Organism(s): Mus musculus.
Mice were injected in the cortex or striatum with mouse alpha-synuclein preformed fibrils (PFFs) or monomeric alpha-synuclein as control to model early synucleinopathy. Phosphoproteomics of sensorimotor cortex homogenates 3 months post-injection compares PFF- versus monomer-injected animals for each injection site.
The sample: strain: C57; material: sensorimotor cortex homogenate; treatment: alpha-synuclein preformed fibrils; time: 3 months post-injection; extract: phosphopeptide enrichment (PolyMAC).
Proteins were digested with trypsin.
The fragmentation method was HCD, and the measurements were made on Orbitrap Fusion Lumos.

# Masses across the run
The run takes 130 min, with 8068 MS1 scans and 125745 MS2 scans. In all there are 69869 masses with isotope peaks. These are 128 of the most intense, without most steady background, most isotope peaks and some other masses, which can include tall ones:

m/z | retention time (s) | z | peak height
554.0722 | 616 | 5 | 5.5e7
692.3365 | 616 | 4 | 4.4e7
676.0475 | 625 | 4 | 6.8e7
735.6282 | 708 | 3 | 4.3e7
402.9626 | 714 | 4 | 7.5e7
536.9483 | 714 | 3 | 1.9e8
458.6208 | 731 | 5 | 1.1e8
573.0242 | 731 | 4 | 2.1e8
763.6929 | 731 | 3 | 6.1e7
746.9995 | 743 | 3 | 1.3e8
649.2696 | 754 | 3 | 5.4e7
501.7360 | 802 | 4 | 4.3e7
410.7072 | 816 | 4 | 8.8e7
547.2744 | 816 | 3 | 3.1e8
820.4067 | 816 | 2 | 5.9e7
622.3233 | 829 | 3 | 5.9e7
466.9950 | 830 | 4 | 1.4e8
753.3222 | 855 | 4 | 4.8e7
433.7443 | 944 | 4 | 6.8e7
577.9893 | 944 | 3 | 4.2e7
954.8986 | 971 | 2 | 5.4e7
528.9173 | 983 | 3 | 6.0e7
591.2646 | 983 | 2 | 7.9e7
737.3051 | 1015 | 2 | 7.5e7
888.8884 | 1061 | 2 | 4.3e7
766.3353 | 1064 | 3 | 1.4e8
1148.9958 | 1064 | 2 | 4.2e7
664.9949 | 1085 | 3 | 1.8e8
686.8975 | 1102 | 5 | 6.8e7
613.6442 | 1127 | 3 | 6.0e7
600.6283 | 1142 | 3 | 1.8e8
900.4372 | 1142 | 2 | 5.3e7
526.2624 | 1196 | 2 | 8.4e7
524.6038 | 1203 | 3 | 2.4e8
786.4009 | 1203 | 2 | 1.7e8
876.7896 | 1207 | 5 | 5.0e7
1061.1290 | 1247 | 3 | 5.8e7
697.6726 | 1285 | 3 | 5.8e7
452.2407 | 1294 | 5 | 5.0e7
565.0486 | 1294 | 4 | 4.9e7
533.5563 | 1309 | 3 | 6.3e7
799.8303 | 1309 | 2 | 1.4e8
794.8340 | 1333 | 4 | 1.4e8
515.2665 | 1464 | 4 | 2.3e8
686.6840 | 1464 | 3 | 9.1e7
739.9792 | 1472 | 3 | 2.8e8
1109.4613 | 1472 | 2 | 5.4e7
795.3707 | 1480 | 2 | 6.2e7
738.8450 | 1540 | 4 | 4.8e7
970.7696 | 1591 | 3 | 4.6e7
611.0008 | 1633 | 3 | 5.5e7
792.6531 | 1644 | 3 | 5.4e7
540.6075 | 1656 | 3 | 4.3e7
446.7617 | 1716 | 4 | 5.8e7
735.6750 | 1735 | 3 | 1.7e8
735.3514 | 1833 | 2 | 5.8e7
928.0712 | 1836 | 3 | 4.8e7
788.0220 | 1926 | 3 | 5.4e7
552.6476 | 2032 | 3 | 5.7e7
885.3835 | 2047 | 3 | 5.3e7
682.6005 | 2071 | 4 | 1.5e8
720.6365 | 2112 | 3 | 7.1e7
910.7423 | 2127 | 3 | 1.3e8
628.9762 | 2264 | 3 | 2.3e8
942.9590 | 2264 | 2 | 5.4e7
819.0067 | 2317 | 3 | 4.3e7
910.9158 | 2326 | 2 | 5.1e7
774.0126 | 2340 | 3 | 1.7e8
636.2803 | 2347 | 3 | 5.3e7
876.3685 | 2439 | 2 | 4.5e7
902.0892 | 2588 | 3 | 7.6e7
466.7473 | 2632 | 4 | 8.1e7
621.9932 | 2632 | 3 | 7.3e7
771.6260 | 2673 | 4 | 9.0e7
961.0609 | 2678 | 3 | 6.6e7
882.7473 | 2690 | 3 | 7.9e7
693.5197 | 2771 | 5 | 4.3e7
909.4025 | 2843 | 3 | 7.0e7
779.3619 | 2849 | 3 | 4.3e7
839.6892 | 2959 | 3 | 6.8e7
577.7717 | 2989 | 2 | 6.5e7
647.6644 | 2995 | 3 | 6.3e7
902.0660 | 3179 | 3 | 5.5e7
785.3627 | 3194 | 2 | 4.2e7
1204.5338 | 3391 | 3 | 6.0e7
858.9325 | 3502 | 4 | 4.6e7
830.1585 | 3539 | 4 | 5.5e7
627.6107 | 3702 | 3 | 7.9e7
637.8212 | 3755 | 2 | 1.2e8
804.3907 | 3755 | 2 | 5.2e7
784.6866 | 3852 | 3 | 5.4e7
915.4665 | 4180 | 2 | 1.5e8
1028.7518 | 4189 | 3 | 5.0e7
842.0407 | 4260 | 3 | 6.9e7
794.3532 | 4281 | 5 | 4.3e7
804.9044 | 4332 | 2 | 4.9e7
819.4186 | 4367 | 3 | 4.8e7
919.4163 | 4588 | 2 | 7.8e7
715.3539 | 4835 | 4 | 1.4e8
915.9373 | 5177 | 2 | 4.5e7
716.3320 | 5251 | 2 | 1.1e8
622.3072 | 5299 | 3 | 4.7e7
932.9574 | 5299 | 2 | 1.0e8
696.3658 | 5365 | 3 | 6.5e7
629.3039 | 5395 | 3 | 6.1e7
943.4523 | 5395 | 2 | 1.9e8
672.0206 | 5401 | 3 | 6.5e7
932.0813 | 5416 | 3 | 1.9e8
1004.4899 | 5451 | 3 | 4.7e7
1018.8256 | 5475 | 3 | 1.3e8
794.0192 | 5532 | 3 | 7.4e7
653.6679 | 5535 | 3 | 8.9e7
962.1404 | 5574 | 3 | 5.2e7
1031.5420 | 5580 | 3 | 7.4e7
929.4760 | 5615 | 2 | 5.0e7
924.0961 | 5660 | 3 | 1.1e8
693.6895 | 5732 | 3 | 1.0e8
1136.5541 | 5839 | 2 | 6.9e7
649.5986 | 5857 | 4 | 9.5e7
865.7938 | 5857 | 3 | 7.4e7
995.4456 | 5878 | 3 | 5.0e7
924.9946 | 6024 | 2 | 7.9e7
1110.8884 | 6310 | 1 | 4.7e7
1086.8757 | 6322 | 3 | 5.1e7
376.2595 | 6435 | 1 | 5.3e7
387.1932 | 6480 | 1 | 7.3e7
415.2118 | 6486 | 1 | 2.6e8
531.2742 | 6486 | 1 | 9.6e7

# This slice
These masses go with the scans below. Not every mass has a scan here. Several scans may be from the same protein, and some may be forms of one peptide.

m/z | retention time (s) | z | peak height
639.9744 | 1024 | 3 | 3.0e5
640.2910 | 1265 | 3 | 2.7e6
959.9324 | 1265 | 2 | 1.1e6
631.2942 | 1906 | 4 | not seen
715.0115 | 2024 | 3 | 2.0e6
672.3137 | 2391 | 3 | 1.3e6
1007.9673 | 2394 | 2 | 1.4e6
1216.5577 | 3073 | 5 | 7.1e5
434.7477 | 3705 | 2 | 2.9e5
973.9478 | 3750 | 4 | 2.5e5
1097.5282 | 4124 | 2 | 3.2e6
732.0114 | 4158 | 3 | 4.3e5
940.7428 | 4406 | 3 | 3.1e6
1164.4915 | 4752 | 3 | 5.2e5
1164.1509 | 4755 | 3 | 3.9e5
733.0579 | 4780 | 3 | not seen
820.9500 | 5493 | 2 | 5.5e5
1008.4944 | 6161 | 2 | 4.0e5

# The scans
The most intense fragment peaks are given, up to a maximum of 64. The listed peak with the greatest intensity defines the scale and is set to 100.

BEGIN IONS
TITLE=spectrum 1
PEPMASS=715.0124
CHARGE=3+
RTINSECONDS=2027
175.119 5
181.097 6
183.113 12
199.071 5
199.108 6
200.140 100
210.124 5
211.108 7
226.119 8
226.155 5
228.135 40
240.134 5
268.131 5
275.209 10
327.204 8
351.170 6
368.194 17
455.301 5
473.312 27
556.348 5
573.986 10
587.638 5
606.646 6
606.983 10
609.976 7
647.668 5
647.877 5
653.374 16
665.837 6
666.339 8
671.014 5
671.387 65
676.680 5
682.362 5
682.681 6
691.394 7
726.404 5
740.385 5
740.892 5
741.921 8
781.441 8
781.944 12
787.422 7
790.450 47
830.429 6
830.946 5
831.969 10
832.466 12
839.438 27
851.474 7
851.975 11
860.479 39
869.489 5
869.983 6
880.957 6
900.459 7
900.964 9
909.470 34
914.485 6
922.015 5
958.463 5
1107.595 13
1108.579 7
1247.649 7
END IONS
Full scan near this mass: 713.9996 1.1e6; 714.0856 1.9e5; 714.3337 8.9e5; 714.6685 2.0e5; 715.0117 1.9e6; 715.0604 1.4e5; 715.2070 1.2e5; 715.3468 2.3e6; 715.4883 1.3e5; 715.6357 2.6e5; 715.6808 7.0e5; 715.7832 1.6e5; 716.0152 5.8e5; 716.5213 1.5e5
Fragment ions: 200.140 is a2; 790.450 is y15-H3PO4²⁺; 228.135 is b2; 909.470 is y17-H3PO4²⁺; 473.312 is y4; 839.438 is y15²⁺; 368.194 is b4-H3PO4; 1107.595 is y9; 275.209 is y2; 741.921 is y14-H3PO4²⁺; 327.204 is internal PTK; 691.394 is y13-H3PO4²⁺; 211.108 is b2-NH3; 830.429 is y15-H2O²⁺; 880.957 is y16-H3PO4²⁺; 181.097 is internal PT-H2O; 199.108 is internal PT; 556.348 is y5-H3PO4; 455.301 is y4-H2O; 958.463 is y17²⁺; 647.877 is y12-H3PO4²⁺; 268.131 is b3-NH3; 682.362 is precursor-H3PO4³⁺; 740.892 is y13²⁺+i; 740.385 is y13²⁺; 210.124 is b2-H2O
Suggested sequence: NLGT(ph)PTSSTPRPSIT(ph)PTKK
Estimated confidence: 70%
Competing matches: NLGT(ph)PTSS(ph)TPRPSITPTKK 10%; NLGT(ph)PTSSTPRPS(ph)ITPTKK 5%; NLGT(ph)PTSST(ph)PRPSITPTKK 5%
Source protein: Phospholipid transfer protein C2CD2L (C2cd2l, Q80X80)

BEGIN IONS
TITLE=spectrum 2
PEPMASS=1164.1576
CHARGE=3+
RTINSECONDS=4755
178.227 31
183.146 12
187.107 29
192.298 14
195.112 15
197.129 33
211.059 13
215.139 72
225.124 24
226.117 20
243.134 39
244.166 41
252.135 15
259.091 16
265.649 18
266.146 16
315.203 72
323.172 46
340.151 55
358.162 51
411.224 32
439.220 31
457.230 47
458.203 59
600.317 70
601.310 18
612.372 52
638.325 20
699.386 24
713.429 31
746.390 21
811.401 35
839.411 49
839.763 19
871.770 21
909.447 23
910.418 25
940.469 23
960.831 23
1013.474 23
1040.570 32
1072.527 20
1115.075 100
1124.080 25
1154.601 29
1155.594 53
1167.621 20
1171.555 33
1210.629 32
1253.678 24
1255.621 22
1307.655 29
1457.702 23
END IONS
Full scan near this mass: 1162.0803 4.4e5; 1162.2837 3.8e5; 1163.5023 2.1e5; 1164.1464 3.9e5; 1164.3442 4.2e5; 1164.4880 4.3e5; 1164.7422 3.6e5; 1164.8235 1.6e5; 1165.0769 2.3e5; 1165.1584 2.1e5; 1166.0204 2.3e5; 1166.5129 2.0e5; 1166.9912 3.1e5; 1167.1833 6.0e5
Fragment ions: 315.203 is y3; 600.317 is y6; 458.203 is b4; 839.411 is b8; 811.401 is a8; 1171.555 is y11; 699.386 is y7; 1013.474 is b10
Suggested sequence: GREDPGQVSSFFNSEEAES(ph)GEDEDIVGPMPAK
Estimated confidence: 25%
Competing matches: GREDPGQVSSFFNS(ph)EEAESGEDEDIVGPMPAK 20%; GREDPGQVSS(ph)FFNSEEAESGEDEDIVGPMPAK 5%; GREDPGQVS(ph)SFFNSEEAESGEDEDIVGPMPAK 5%
Source protein: GPALPP motifs-containing protein 1 (Gpalpp1, Q69ZC8), if the peptide is right

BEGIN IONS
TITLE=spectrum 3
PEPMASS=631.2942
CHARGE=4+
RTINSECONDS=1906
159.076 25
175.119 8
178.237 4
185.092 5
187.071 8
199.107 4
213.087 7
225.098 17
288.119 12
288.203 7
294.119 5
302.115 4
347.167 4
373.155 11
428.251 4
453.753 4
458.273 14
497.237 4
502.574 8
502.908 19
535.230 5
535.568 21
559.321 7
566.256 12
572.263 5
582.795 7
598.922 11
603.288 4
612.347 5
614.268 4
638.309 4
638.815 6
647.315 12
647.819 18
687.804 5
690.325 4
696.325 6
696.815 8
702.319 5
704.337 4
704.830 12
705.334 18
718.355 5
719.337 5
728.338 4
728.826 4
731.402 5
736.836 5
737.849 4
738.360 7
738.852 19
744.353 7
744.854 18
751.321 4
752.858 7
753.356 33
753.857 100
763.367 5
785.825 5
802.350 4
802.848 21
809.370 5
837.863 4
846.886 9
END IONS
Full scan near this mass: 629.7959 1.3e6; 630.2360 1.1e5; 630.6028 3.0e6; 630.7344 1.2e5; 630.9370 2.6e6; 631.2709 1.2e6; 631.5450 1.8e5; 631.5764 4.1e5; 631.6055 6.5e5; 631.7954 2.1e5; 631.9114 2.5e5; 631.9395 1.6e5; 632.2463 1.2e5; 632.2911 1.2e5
Fragment ions: 705.334 is b13²⁺; 458.273 is y4; 696.815 is b13-NH3²⁺; 175.119 is y1; 559.321 is y5; 696.325 is b13-H2O²⁺; 185.092 is b3-NH3²⁺; 612.347 is y6-H2O; 731.402 is y7; 728.826 is y13²⁺; 497.237 is b5-NH3
Suggested sequence: QKEAGLSQSHDDLS(ph)NTTATPSVR
Estimated confidence: 30%
Competing matches: QKEAGLS(ph)QSHDDLSNTTATPSVR 20%; QKEAGLSQSHDDLSNT(ph)TATPSVR 20%; QKEAGLSQS(ph)HDDLSNTTATPSVR 15%
Source protein: Phospholipid transfer protein C2CD2L (C2cd2l, Q80X80)

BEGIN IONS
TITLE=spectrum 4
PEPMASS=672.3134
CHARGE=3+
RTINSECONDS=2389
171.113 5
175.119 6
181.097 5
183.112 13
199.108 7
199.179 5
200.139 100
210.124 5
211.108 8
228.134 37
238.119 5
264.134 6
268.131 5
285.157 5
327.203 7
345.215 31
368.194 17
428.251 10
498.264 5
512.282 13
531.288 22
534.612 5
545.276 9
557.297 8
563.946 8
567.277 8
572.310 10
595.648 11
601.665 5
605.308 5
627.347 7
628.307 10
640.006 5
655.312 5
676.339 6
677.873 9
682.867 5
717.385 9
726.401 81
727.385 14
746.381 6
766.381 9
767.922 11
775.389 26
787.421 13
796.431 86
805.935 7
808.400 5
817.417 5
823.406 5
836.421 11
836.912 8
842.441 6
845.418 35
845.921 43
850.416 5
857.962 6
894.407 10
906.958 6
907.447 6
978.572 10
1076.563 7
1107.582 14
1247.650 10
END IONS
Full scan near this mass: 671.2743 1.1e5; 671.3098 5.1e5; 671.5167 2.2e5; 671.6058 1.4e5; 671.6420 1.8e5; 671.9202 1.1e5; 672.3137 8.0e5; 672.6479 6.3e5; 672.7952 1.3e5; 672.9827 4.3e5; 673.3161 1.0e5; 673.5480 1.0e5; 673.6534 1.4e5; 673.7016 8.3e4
Fragment ions: 200.139 is a2; 726.401 is y14-H3PO4²⁺; 845.921 is y16-H3PO4²⁺+i; 228.134 is b2; 845.418 is y16-H3PO4²⁺; 345.215 is y3; 775.389 is y14²⁺; 368.194 is b4-H3PO4; 428.251 is y4-H3PO4; 978.572 is y9-H3PO4; 894.407 is y16²⁺; 677.873 is y13-H3PO4²⁺; 766.381 is y14-H2O²⁺; 211.108 is b2-NH3; 199.108 is internal PT; 627.347 is y12-H3PO4²⁺; 327.203 is y3-H2O; 1076.563 is y9; 676.339 is y12²⁺; 210.124 is b2-H2O; 171.113 is internal LG; 181.097 is internal PT-H2O; 285.157 is b3; 268.131 is b3-NH3; 823.406 is y7
Suggested sequence: NLGT(ph)PTSSTPRPSIT(ph)PTK
Estimated confidence: 90%
Competing matches: NLGT(ph)PTSSTPRPS(ph)ITPTK 5%
Source protein: Phospholipid transfer protein C2CD2L (C2cd2l, Q80X80)

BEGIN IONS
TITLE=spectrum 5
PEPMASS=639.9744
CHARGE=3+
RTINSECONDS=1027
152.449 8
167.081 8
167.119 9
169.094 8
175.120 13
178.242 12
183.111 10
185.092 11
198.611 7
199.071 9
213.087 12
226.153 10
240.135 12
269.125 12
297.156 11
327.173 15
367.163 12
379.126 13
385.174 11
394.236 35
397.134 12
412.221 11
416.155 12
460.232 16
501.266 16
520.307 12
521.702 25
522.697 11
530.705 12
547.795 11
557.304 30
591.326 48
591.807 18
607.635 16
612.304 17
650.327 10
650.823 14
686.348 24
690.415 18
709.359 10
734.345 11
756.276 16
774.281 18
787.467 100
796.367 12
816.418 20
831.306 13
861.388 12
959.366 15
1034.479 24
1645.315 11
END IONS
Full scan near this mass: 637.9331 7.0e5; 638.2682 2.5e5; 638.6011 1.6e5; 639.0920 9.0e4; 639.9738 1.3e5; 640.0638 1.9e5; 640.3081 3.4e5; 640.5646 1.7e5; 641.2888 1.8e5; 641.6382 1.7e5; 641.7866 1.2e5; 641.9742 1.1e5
Fragment ions: 787.467 is y8; 394.236 is y8²⁺; 521.702 is b9-H2O²⁺; 690.415 is y7; 774.281 is b6; 460.232 is b4-H3PO4; 756.276 is b6-H2O; 959.366 is b8; 650.823 is b13-H3PO4²⁺; 831.306 is b7; 379.126 is b6-NH3²⁺; 367.163 is b7-H3PO4²⁺; 416.155 is b7²⁺; 530.705 is b9²⁺; 520.307 is y5; 861.388 is b8-H3PO4; 412.221 is internal PVASG
Suggested sequence: RSS(ph)FSEGQTAPVASGTKK
Estimated confidence: 45%
Competing matches: RS(ph)SFSEGQTAPVASGTKK 40%
Source protein: Run domain Beclin-1-interacting and cysteine-rich domain-containing protein (Rubcn, Q80U62)

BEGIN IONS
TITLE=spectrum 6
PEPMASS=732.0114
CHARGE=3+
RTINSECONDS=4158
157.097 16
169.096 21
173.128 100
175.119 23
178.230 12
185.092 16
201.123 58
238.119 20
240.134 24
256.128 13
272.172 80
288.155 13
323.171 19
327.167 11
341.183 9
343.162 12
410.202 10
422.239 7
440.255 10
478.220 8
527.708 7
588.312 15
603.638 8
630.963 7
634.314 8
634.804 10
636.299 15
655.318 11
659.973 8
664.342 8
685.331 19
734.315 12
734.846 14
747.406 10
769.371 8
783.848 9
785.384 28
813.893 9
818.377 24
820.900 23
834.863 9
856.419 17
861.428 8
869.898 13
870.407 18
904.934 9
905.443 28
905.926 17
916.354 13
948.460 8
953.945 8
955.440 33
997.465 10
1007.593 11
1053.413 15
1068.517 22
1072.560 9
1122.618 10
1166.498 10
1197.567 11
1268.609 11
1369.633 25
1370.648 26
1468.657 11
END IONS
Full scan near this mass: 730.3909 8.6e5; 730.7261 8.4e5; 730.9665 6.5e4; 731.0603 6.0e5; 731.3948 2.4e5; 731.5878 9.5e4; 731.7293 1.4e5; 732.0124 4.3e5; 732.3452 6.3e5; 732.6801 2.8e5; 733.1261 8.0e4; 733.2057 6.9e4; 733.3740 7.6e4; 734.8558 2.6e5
Fragment ions: 173.128 is a2; 272.172 is y2; 201.123 is b2; 955.440 is y8-H3PO4; 785.384 is y14-H3PO4²⁺; 240.134 is internal PAA; 818.377 is y7-H3PO4; 175.119 is y1; 820.900 is y15-H3PO4²⁺; 1068.517 is y9-H3PO4; 169.096 is internal PA; 238.119 is internal SPA-H2O; 685.331 is y12-H3PO4²⁺; 870.407 is y15²⁺+i; 856.419 is y16-H3PO4²⁺; 185.092 is internal SP; 157.097 is internal SP-CO; 636.299 is y17³⁺; 1053.413 is y8; 256.128 is internal SPA; 288.155 is b3; 916.354 is y7; 869.898 is y15²⁺; 734.315 is y12²⁺; 655.318 is y6-H3PO4; 1197.567 is y10-H3PO4; 327.167 is internal SPAA; 1268.609 is y11-H3PO4; 634.804 is y11-H3PO4²⁺; 1166.498 is y9; 341.183 is internal PAAT; 783.848 is y13²⁺; 953.945 is y17²⁺; 948.460 is y18-H3PO4²⁺; 478.220 is y8-H3PO4²⁺
Suggested sequence: SLSPAATVTAELHYEQGS(ph)PR
Estimated confidence: 99%
Competing matches: nothing close
Source protein: Phospholipid transfer protein C2CD2L (C2cd2l, Q80X80)

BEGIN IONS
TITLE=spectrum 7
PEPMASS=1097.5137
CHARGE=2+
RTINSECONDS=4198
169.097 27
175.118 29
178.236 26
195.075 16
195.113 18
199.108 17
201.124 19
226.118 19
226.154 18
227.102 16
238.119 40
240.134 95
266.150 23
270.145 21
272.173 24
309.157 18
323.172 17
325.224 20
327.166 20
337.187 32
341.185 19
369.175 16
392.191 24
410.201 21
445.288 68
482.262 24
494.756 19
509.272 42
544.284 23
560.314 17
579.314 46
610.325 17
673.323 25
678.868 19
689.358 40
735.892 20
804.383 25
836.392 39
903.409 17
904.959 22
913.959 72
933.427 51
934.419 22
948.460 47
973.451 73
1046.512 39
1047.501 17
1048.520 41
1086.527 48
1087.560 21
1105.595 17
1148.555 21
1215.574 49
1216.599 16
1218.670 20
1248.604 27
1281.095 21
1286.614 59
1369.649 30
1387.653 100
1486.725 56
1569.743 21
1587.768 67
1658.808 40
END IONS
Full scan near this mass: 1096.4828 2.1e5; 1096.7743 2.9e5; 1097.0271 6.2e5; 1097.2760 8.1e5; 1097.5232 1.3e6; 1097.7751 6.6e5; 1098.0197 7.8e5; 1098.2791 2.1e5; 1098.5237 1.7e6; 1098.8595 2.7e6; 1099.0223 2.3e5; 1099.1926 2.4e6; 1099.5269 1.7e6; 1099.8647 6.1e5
Same neutral mass as scan 6, at another charge. A modification may sit on another residue here, which would move the fragments between the two sites. The peaks in common include scan 6's b2, y1 and y2.
Fragment ions: 1387.653 is y12; 240.134 is internal PAA; 973.451 is y8; 913.959 is y17²⁺; 1587.768 is y14; 1286.614 is y11; 1486.725 is y13; 1215.574 is y10; 1086.527 is y9; 948.460 is y18-H3PO4²⁺; 509.272 is b6-H3PO4; 1048.520 is precursor-H3PO4²⁺; 1658.808 is y15; 836.392 is y7; 1369.649 is y12-H2O; 175.118 is y1; 169.097 is internal PA; 673.323 is y6; 272.173 is y2; 544.284 is y5; 904.959 is y17-H2O²⁺; 270.145 is b3-H3PO4; 1569.743 is y14-H2O; 201.124 is b2; 610.325 is b7-H3PO4
Suggested sequence: SLS(ph)PAATVTAELHYEQGSPR
Estimated confidence: 99%
Competing matches: nothing close
Source protein: Phospholipid transfer protein C2CD2L (C2cd2l, Q80X80)

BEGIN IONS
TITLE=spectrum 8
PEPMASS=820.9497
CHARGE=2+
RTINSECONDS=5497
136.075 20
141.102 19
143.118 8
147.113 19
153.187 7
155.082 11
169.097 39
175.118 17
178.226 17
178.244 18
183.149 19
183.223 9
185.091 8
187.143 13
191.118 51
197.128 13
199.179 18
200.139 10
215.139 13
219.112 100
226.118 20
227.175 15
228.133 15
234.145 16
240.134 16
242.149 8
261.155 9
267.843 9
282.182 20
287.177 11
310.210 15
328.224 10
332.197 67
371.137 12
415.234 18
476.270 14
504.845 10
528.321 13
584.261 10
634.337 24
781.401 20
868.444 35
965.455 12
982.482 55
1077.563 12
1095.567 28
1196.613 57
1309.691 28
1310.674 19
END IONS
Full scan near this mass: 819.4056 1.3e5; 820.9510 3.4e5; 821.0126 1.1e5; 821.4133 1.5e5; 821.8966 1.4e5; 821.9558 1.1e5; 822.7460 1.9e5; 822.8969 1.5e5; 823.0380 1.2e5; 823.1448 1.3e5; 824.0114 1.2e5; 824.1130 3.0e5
Fragment ions: 219.112 is b2; 332.197 is b3; 1196.613 is y11; 982.482 is y9; 191.118 is a2; 868.444 is y8; 1309.691 is y12; 1095.567 is y10; 634.337 is y6; 781.401 is y7; 147.113 is y1; 199.179 is internal II-CO; 234.145 is y2; 227.175 is internal II; 228.133 is internal IN; 310.210 is internal IIT-H2O; 476.270 is y4; 187.143 is internal IT-CO; 528.321 is b5-H2O; 197.128 is internal IT-H2O; 215.139 is internal IT; 1077.563 is y10-H2O; 965.455 is y9-NH3; 328.224 is internal IIT; 200.139 is internal IN-CO
Suggested sequence: AFIITINSFGTELSK
Estimated confidence: 99%
Competing matches: nothing close
Source protein: V-type proton ATPase subunit d 1 (Atp6v0d1, P51863)

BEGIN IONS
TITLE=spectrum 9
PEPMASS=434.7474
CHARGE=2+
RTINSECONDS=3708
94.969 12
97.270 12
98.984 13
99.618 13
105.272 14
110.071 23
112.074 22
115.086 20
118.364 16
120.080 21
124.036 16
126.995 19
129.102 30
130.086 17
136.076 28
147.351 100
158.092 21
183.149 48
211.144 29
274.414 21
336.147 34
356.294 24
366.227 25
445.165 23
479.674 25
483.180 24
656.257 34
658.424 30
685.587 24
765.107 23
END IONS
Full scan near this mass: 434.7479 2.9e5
Fragment ions: nothing assigned
Suggested sequence: no reliable match

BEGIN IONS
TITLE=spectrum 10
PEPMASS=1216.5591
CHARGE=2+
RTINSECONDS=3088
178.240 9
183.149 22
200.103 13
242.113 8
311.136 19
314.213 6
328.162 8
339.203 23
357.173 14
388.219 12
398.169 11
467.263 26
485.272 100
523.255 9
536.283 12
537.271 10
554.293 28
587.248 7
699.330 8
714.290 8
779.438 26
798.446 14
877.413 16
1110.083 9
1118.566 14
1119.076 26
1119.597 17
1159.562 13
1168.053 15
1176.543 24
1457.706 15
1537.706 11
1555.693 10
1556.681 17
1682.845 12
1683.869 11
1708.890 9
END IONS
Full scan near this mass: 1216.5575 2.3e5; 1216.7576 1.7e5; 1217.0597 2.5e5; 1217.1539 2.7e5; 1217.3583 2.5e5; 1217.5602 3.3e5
Fragment ions: 485.272 is y5; 554.293 is y6-H3PO4; 779.438 is y8-H3PO4; 467.263 is y5-H2O; 1176.543 is b11-H3PO4; 877.413 is y8; 1457.706 is b14-H3PO4; 388.219 is y4; 1682.845 is b16-H3PO4; 1537.706 is b14-H2O; 1555.693 is b14; 242.113 is internal PGS
Suggested sequence: AC(cam)TLELGPHQS(ph)PALPKS(ph)PPGSK
Estimated confidence: 55%
Competing matches: AC(cam)T(ph)LELGPHQSPALPKS(ph)PPGSK 5%
Source protein: FERM, ARHGEF and pleckstrin domain-containing protein 1 (Farp1, F8VPU2), if the peptide is right

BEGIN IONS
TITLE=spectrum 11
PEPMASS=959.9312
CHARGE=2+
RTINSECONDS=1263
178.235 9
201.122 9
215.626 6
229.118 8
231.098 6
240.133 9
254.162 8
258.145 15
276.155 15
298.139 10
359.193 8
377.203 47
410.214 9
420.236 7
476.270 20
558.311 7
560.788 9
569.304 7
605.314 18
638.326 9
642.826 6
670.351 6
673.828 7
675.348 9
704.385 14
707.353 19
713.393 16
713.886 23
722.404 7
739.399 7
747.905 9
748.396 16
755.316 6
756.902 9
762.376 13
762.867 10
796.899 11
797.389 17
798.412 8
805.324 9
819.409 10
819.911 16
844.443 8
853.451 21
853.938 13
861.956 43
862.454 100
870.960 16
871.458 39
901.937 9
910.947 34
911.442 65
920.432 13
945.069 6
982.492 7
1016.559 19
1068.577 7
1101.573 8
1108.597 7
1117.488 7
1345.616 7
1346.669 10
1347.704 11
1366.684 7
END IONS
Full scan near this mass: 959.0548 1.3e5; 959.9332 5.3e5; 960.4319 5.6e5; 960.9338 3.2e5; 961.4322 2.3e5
Fragment ions: 911.442 is precursor-H3PO4²⁺+i; 377.203 is y3; 910.947 is precursor-H3PO4²⁺; 476.270 is y4; 1016.559 is y9; 605.314 is y5; 713.393 is y13-H3PO4²⁺; 276.155 is y2; 258.145 is y2-H2O; 704.385 is y6; 762.376 is y13²⁺; 298.139 is b3-H3PO4; 805.324 is b7-H3PO4; 201.122 is a2; 638.326 is b6-H3PO4; 359.193 is y3-H2O; 229.118 is b2; 1345.616 is b12-H3PO4
Suggested sequence: LDS(ph)PSRS(ph)PSKVEVTEK
Estimated confidence: 95%
Competing matches: nothing close
Source protein: Phospholipid transfer protein C2CD2L (C2cd2l, Q80X80)

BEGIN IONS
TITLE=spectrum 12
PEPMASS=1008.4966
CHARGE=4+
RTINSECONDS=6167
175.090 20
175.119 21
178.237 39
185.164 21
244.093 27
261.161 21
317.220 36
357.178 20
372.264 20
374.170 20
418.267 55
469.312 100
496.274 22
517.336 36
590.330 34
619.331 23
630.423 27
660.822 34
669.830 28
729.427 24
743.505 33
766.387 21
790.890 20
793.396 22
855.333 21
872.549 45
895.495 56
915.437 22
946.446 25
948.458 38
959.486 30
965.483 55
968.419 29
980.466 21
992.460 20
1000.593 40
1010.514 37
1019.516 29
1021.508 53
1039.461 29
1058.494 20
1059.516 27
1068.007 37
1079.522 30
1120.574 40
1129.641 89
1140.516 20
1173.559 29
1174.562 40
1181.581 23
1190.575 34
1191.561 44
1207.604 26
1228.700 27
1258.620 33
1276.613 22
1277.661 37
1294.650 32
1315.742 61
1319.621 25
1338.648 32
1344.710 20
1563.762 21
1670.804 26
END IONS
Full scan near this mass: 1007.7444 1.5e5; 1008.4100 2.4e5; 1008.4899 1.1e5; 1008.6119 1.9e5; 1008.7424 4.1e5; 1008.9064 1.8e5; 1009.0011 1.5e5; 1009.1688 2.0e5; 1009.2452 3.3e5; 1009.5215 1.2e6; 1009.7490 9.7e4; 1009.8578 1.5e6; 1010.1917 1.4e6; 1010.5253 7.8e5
Fragment ions: 469.312 is y4; 1021.508 is b8; 1191.561 is y11-NH3; 1120.574 is b9; 1068.007 is y20²⁺; 1190.575 is b10-NH3; 1294.650 is b11; 1207.604 is b10; 1319.621 is y12-NH3; 1181.581 is y22²⁺; 915.437 is y17²⁺; 793.396 is b6; 1276.613 is b11-H2O; 980.466 is y9; 185.164 is a2; 372.264 is y3; 357.178 is internal QLD
Suggested sequence: LVEWHQLDVSSFLDQVTGFLGEHGQLDGLSSS(ph)PPKK
Estimated confidence: 55%
Competing matches: LVEWHQLDVSSFLDQVTGFLGEHGQLDGLS(ph)SSPPKK 15%; LVEWHQLDVSSFLDQVTGFLGEHGQLDGLSS(ph)SPPKK 15%
Source protein: UBX domain-containing protein 7 (Ubxn7, Q6P5G6)

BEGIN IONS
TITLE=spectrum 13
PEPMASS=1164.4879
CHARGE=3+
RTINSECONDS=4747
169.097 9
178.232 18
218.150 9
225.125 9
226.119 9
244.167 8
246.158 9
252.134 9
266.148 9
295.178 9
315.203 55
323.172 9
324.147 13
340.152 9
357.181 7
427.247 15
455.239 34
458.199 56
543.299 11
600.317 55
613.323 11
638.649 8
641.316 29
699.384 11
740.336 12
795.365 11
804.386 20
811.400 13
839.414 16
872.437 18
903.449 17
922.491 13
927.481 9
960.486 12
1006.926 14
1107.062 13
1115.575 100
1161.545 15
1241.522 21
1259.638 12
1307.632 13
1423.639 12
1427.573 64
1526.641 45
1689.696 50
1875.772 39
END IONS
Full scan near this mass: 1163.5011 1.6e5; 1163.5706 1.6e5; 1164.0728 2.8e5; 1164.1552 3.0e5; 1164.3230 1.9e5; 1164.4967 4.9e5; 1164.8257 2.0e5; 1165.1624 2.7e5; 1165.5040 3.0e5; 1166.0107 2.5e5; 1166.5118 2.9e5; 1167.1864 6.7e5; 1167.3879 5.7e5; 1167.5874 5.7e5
Fragment ions: 458.199 is b4; 315.203 is y3; 600.317 is y6; 455.239 is y9-H2O²⁺; 740.336 is b7; 699.384 is y7; 543.299 is y5; 218.150 is y2
Suggested sequence: GREDPGQVS(ph)SFFN(deam)SEEAESGEDEDIVGPMPAK
Estimated confidence: 30%
Competing matches: GREDPGQVSSFFNSEEAES(ph)GEDEDIVGPMPAK isolated at M+1 25%; GREDPGQVSS(ph)FFNSEEAESGEDEDIVGPMPAK isolated at M+1 15%; GREDPGQVSSFFNS(ph)EEAESGEDEDIVGPMPAK isolated at M+1 10%
Source protein: GPALPP motifs-containing protein 1 (Gpalpp1, Q69ZC8), if the peptide is right

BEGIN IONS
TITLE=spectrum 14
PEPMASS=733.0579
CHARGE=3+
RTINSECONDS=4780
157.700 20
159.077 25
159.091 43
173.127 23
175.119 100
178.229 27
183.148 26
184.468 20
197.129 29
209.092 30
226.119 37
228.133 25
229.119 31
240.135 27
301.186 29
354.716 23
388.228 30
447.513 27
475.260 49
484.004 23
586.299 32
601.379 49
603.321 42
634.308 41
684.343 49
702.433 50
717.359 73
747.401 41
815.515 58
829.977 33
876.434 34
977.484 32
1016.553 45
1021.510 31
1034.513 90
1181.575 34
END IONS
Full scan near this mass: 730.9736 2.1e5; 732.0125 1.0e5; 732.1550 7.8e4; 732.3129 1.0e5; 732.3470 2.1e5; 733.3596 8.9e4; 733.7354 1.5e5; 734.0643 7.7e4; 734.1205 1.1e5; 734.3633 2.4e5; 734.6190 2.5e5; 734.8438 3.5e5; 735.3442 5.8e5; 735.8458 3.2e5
Fragment ions: 175.119 is y1; 1034.513 is y9; 815.515 is b7; 702.433 is b6; 601.379 is b5; 634.308 is y5; 747.401 is y6; 876.434 is y7; 1181.575 is y10; 977.484 is y8
Suggested sequence: RAFIITINSFGTELSKEDR
Estimated confidence: 99%
Competing matches: nothing close
Source protein: V-type proton ATPase subunit d 1 (Atp6v0d1, P51863)

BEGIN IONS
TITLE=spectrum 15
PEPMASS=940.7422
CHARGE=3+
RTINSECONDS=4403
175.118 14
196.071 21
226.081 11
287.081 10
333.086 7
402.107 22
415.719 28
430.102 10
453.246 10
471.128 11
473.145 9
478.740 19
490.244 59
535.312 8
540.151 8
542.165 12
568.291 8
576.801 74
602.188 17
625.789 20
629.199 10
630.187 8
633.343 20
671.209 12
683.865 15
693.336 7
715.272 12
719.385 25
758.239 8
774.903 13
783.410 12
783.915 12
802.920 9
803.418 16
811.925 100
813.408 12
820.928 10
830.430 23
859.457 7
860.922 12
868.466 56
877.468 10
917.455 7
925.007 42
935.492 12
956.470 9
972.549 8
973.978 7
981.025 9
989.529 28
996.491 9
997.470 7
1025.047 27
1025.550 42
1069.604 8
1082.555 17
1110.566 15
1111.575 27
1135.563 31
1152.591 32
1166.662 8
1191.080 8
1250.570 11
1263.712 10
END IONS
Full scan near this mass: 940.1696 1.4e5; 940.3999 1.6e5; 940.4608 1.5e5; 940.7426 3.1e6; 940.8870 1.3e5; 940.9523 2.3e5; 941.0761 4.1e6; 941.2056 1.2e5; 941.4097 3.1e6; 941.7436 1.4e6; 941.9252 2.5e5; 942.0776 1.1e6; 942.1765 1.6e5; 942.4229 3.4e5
Fragment ions: 811.925 is y16-H3PO4²⁺; 576.801 is y11-H3PO4²⁺; 490.244 is y4; 868.466 is y17-H3PO4²⁺; 1025.550 is y20-H3PO4²⁺+i; 925.007 is y18-H3PO4²⁺; 1152.591 is y11-H3PO4; 415.719 is y7²⁺; 989.529 is y19-H3PO4²⁺; 1025.047 is y20-H3PO4²⁺; 719.385 is y14-H3PO4²⁺; 830.430 is y7; 633.343 is y12-H3PO4²⁺; 625.789 is y11²⁺; 478.740 is y9-H3PO4²⁺; 1082.555 is y21-H3PO4²⁺; 683.865 is y13-H3PO4²⁺; 175.118 is y1; 783.915 is y15-H3PO4²⁺+i; 813.408 is y7-NH3; 783.410 is y15-H3PO4²⁺; 1250.570 is y11; 956.470 is y9-H3PO4; 1191.080 is y23-H3PO4²⁺; 917.455 is y17²⁺; 333.086 is internal C(cam)GD
Suggested sequence: SSS(ph)C(cam)GDAELLGQATLPVGS(ph)PSRPMSR
Estimated confidence: 35%
Competing matches: S(ph)SSC(cam)GDAELLGQATLPVGS(ph)PSRPMSR 30%; SS(ph)SC(cam)GDAELLGQATLPVGS(ph)PSRPMSR 30%
Source protein: Phospholipid transfer protein C2CD2L (C2cd2l, Q80X80)

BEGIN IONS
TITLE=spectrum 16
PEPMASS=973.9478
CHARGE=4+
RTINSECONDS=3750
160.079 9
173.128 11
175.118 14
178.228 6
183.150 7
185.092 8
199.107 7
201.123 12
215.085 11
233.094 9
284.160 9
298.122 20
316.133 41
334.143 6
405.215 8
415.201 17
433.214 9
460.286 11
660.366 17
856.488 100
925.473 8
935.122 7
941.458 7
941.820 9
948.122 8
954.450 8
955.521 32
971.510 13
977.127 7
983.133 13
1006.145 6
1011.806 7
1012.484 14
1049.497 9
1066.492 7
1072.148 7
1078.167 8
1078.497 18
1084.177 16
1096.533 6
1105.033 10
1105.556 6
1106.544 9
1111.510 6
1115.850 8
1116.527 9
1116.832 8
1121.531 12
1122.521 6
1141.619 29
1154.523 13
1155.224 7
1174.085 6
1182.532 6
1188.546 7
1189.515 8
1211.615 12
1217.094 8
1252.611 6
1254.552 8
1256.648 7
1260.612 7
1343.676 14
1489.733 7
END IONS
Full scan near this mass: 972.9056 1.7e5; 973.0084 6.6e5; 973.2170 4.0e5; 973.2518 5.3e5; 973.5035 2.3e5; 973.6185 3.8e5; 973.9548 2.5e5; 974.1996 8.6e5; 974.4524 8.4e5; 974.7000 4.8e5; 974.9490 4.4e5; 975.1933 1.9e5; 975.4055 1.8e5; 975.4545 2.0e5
Fragment ions: 856.488 is y8; 316.133 is b3-H2O; 1141.619 is y11; 660.366 is y6; 415.201 is b4-H2O; 175.118 is y1; 971.510 is y9; 201.123 is internal TV; 173.128 is internal TV-CO; 215.085 is b2-H2O; 460.286 is y4; 1105.033 is y21-H3PO4²⁺; 433.214 is b4; 233.094 is b2; 1217.094 is y23-H3PO4²⁺; 405.215 is a4; 185.092 is internal PS; 1256.648 is y12; 1252.611 is y24-H3PO4²⁺; 334.143 is b3
Suggested sequence: MTTVLSESSGPSNASHSSSRESHLS(ph)N(deam)GLDPVAETAIR
Estimated confidence: 90%
Competing matches: nothing close
Source protein: Phospholipid transfer protein C2CD2L (C2cd2l, Q80X80)

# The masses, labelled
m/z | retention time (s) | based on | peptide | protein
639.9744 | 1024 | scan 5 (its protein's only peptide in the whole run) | RSS(ph)FSEGQTAPVASGTKK (site uncertain) | Rubcn (rests on one peptide)
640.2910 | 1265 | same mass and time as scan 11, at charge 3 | LDS(ph)PSRS(ph)PSKVEVTEK | C2cd2l
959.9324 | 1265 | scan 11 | LDS(ph)PSRS(ph)PSKVEVTEK | C2cd2l
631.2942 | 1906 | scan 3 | QKEAGLSQSHDDLS(ph)NTTATPSVR (site uncertain) | C2cd2l
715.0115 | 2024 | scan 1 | NLGT(ph)PTSSTPRPSIT(ph)PTKK (site uncertain) | C2cd2l
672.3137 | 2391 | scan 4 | NLGT(ph)PTSSTPRPSIT(ph)PTK (site uncertain) | C2cd2l
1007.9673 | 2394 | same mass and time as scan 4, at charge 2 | NLGT(ph)PTSSTPRPSIT(ph)PTK (site uncertain) | C2cd2l
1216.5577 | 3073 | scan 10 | AC(cam)TLELGPHQS(ph)PALPKS(ph)PPGSK (uncertain) | Farp1, if the peptide is right
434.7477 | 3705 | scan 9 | no label | -
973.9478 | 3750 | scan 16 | MTTVLSESSGPSNASHSSSRESHLS(ph)N(deam)GLDPVAETAIR | C2cd2l
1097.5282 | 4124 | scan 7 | SLS(ph)PAATVTAELHYEQGSPR | C2cd2l
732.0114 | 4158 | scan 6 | SLSPAATVTAELHYEQGS(ph)PR | C2cd2l
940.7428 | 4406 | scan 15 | SSS(ph)C(cam)GDAELLGQATLPVGS(ph)PSRPMSR (site uncertain) | C2cd2l
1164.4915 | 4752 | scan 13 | GREDPGQVS(ph)SFFN(deam)SEEAESGEDEDIVGPMPAK (only a guess) | Gpalpp1, if the peptide is right
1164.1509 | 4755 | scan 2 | GREDPGQVSSFFNSEEAES(ph)GEDEDIVGPMPAK (only a guess) | Gpalpp1, if the peptide is right
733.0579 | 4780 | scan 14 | RAFIITINSFGTELSKEDR | Atp6v0d1
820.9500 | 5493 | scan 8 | AFIITINSFGTELSK | Atp6v0d1
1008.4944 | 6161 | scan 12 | LVEWHQLDVSSFLDQVTGFLGEHGQLDGLSSS(ph)PPKK (site uncertain) | Ubxn7

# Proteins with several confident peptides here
- Scans 1, 3, 4, 6, 7, 11, 15 and 16: 7 peptides of Phospholipid transfer protein C2CD2L (C2cd2l, Q80X80). These scans cover residues 356-381, 394-432, 462-514 and 654-676 of its 706 residues.
- Scans 8 and 14: 2 peptides of V-type proton ATPase subunit d 1 (Atp6v0d1, P51863). These scans cover residues 219-237 of its 351 residues.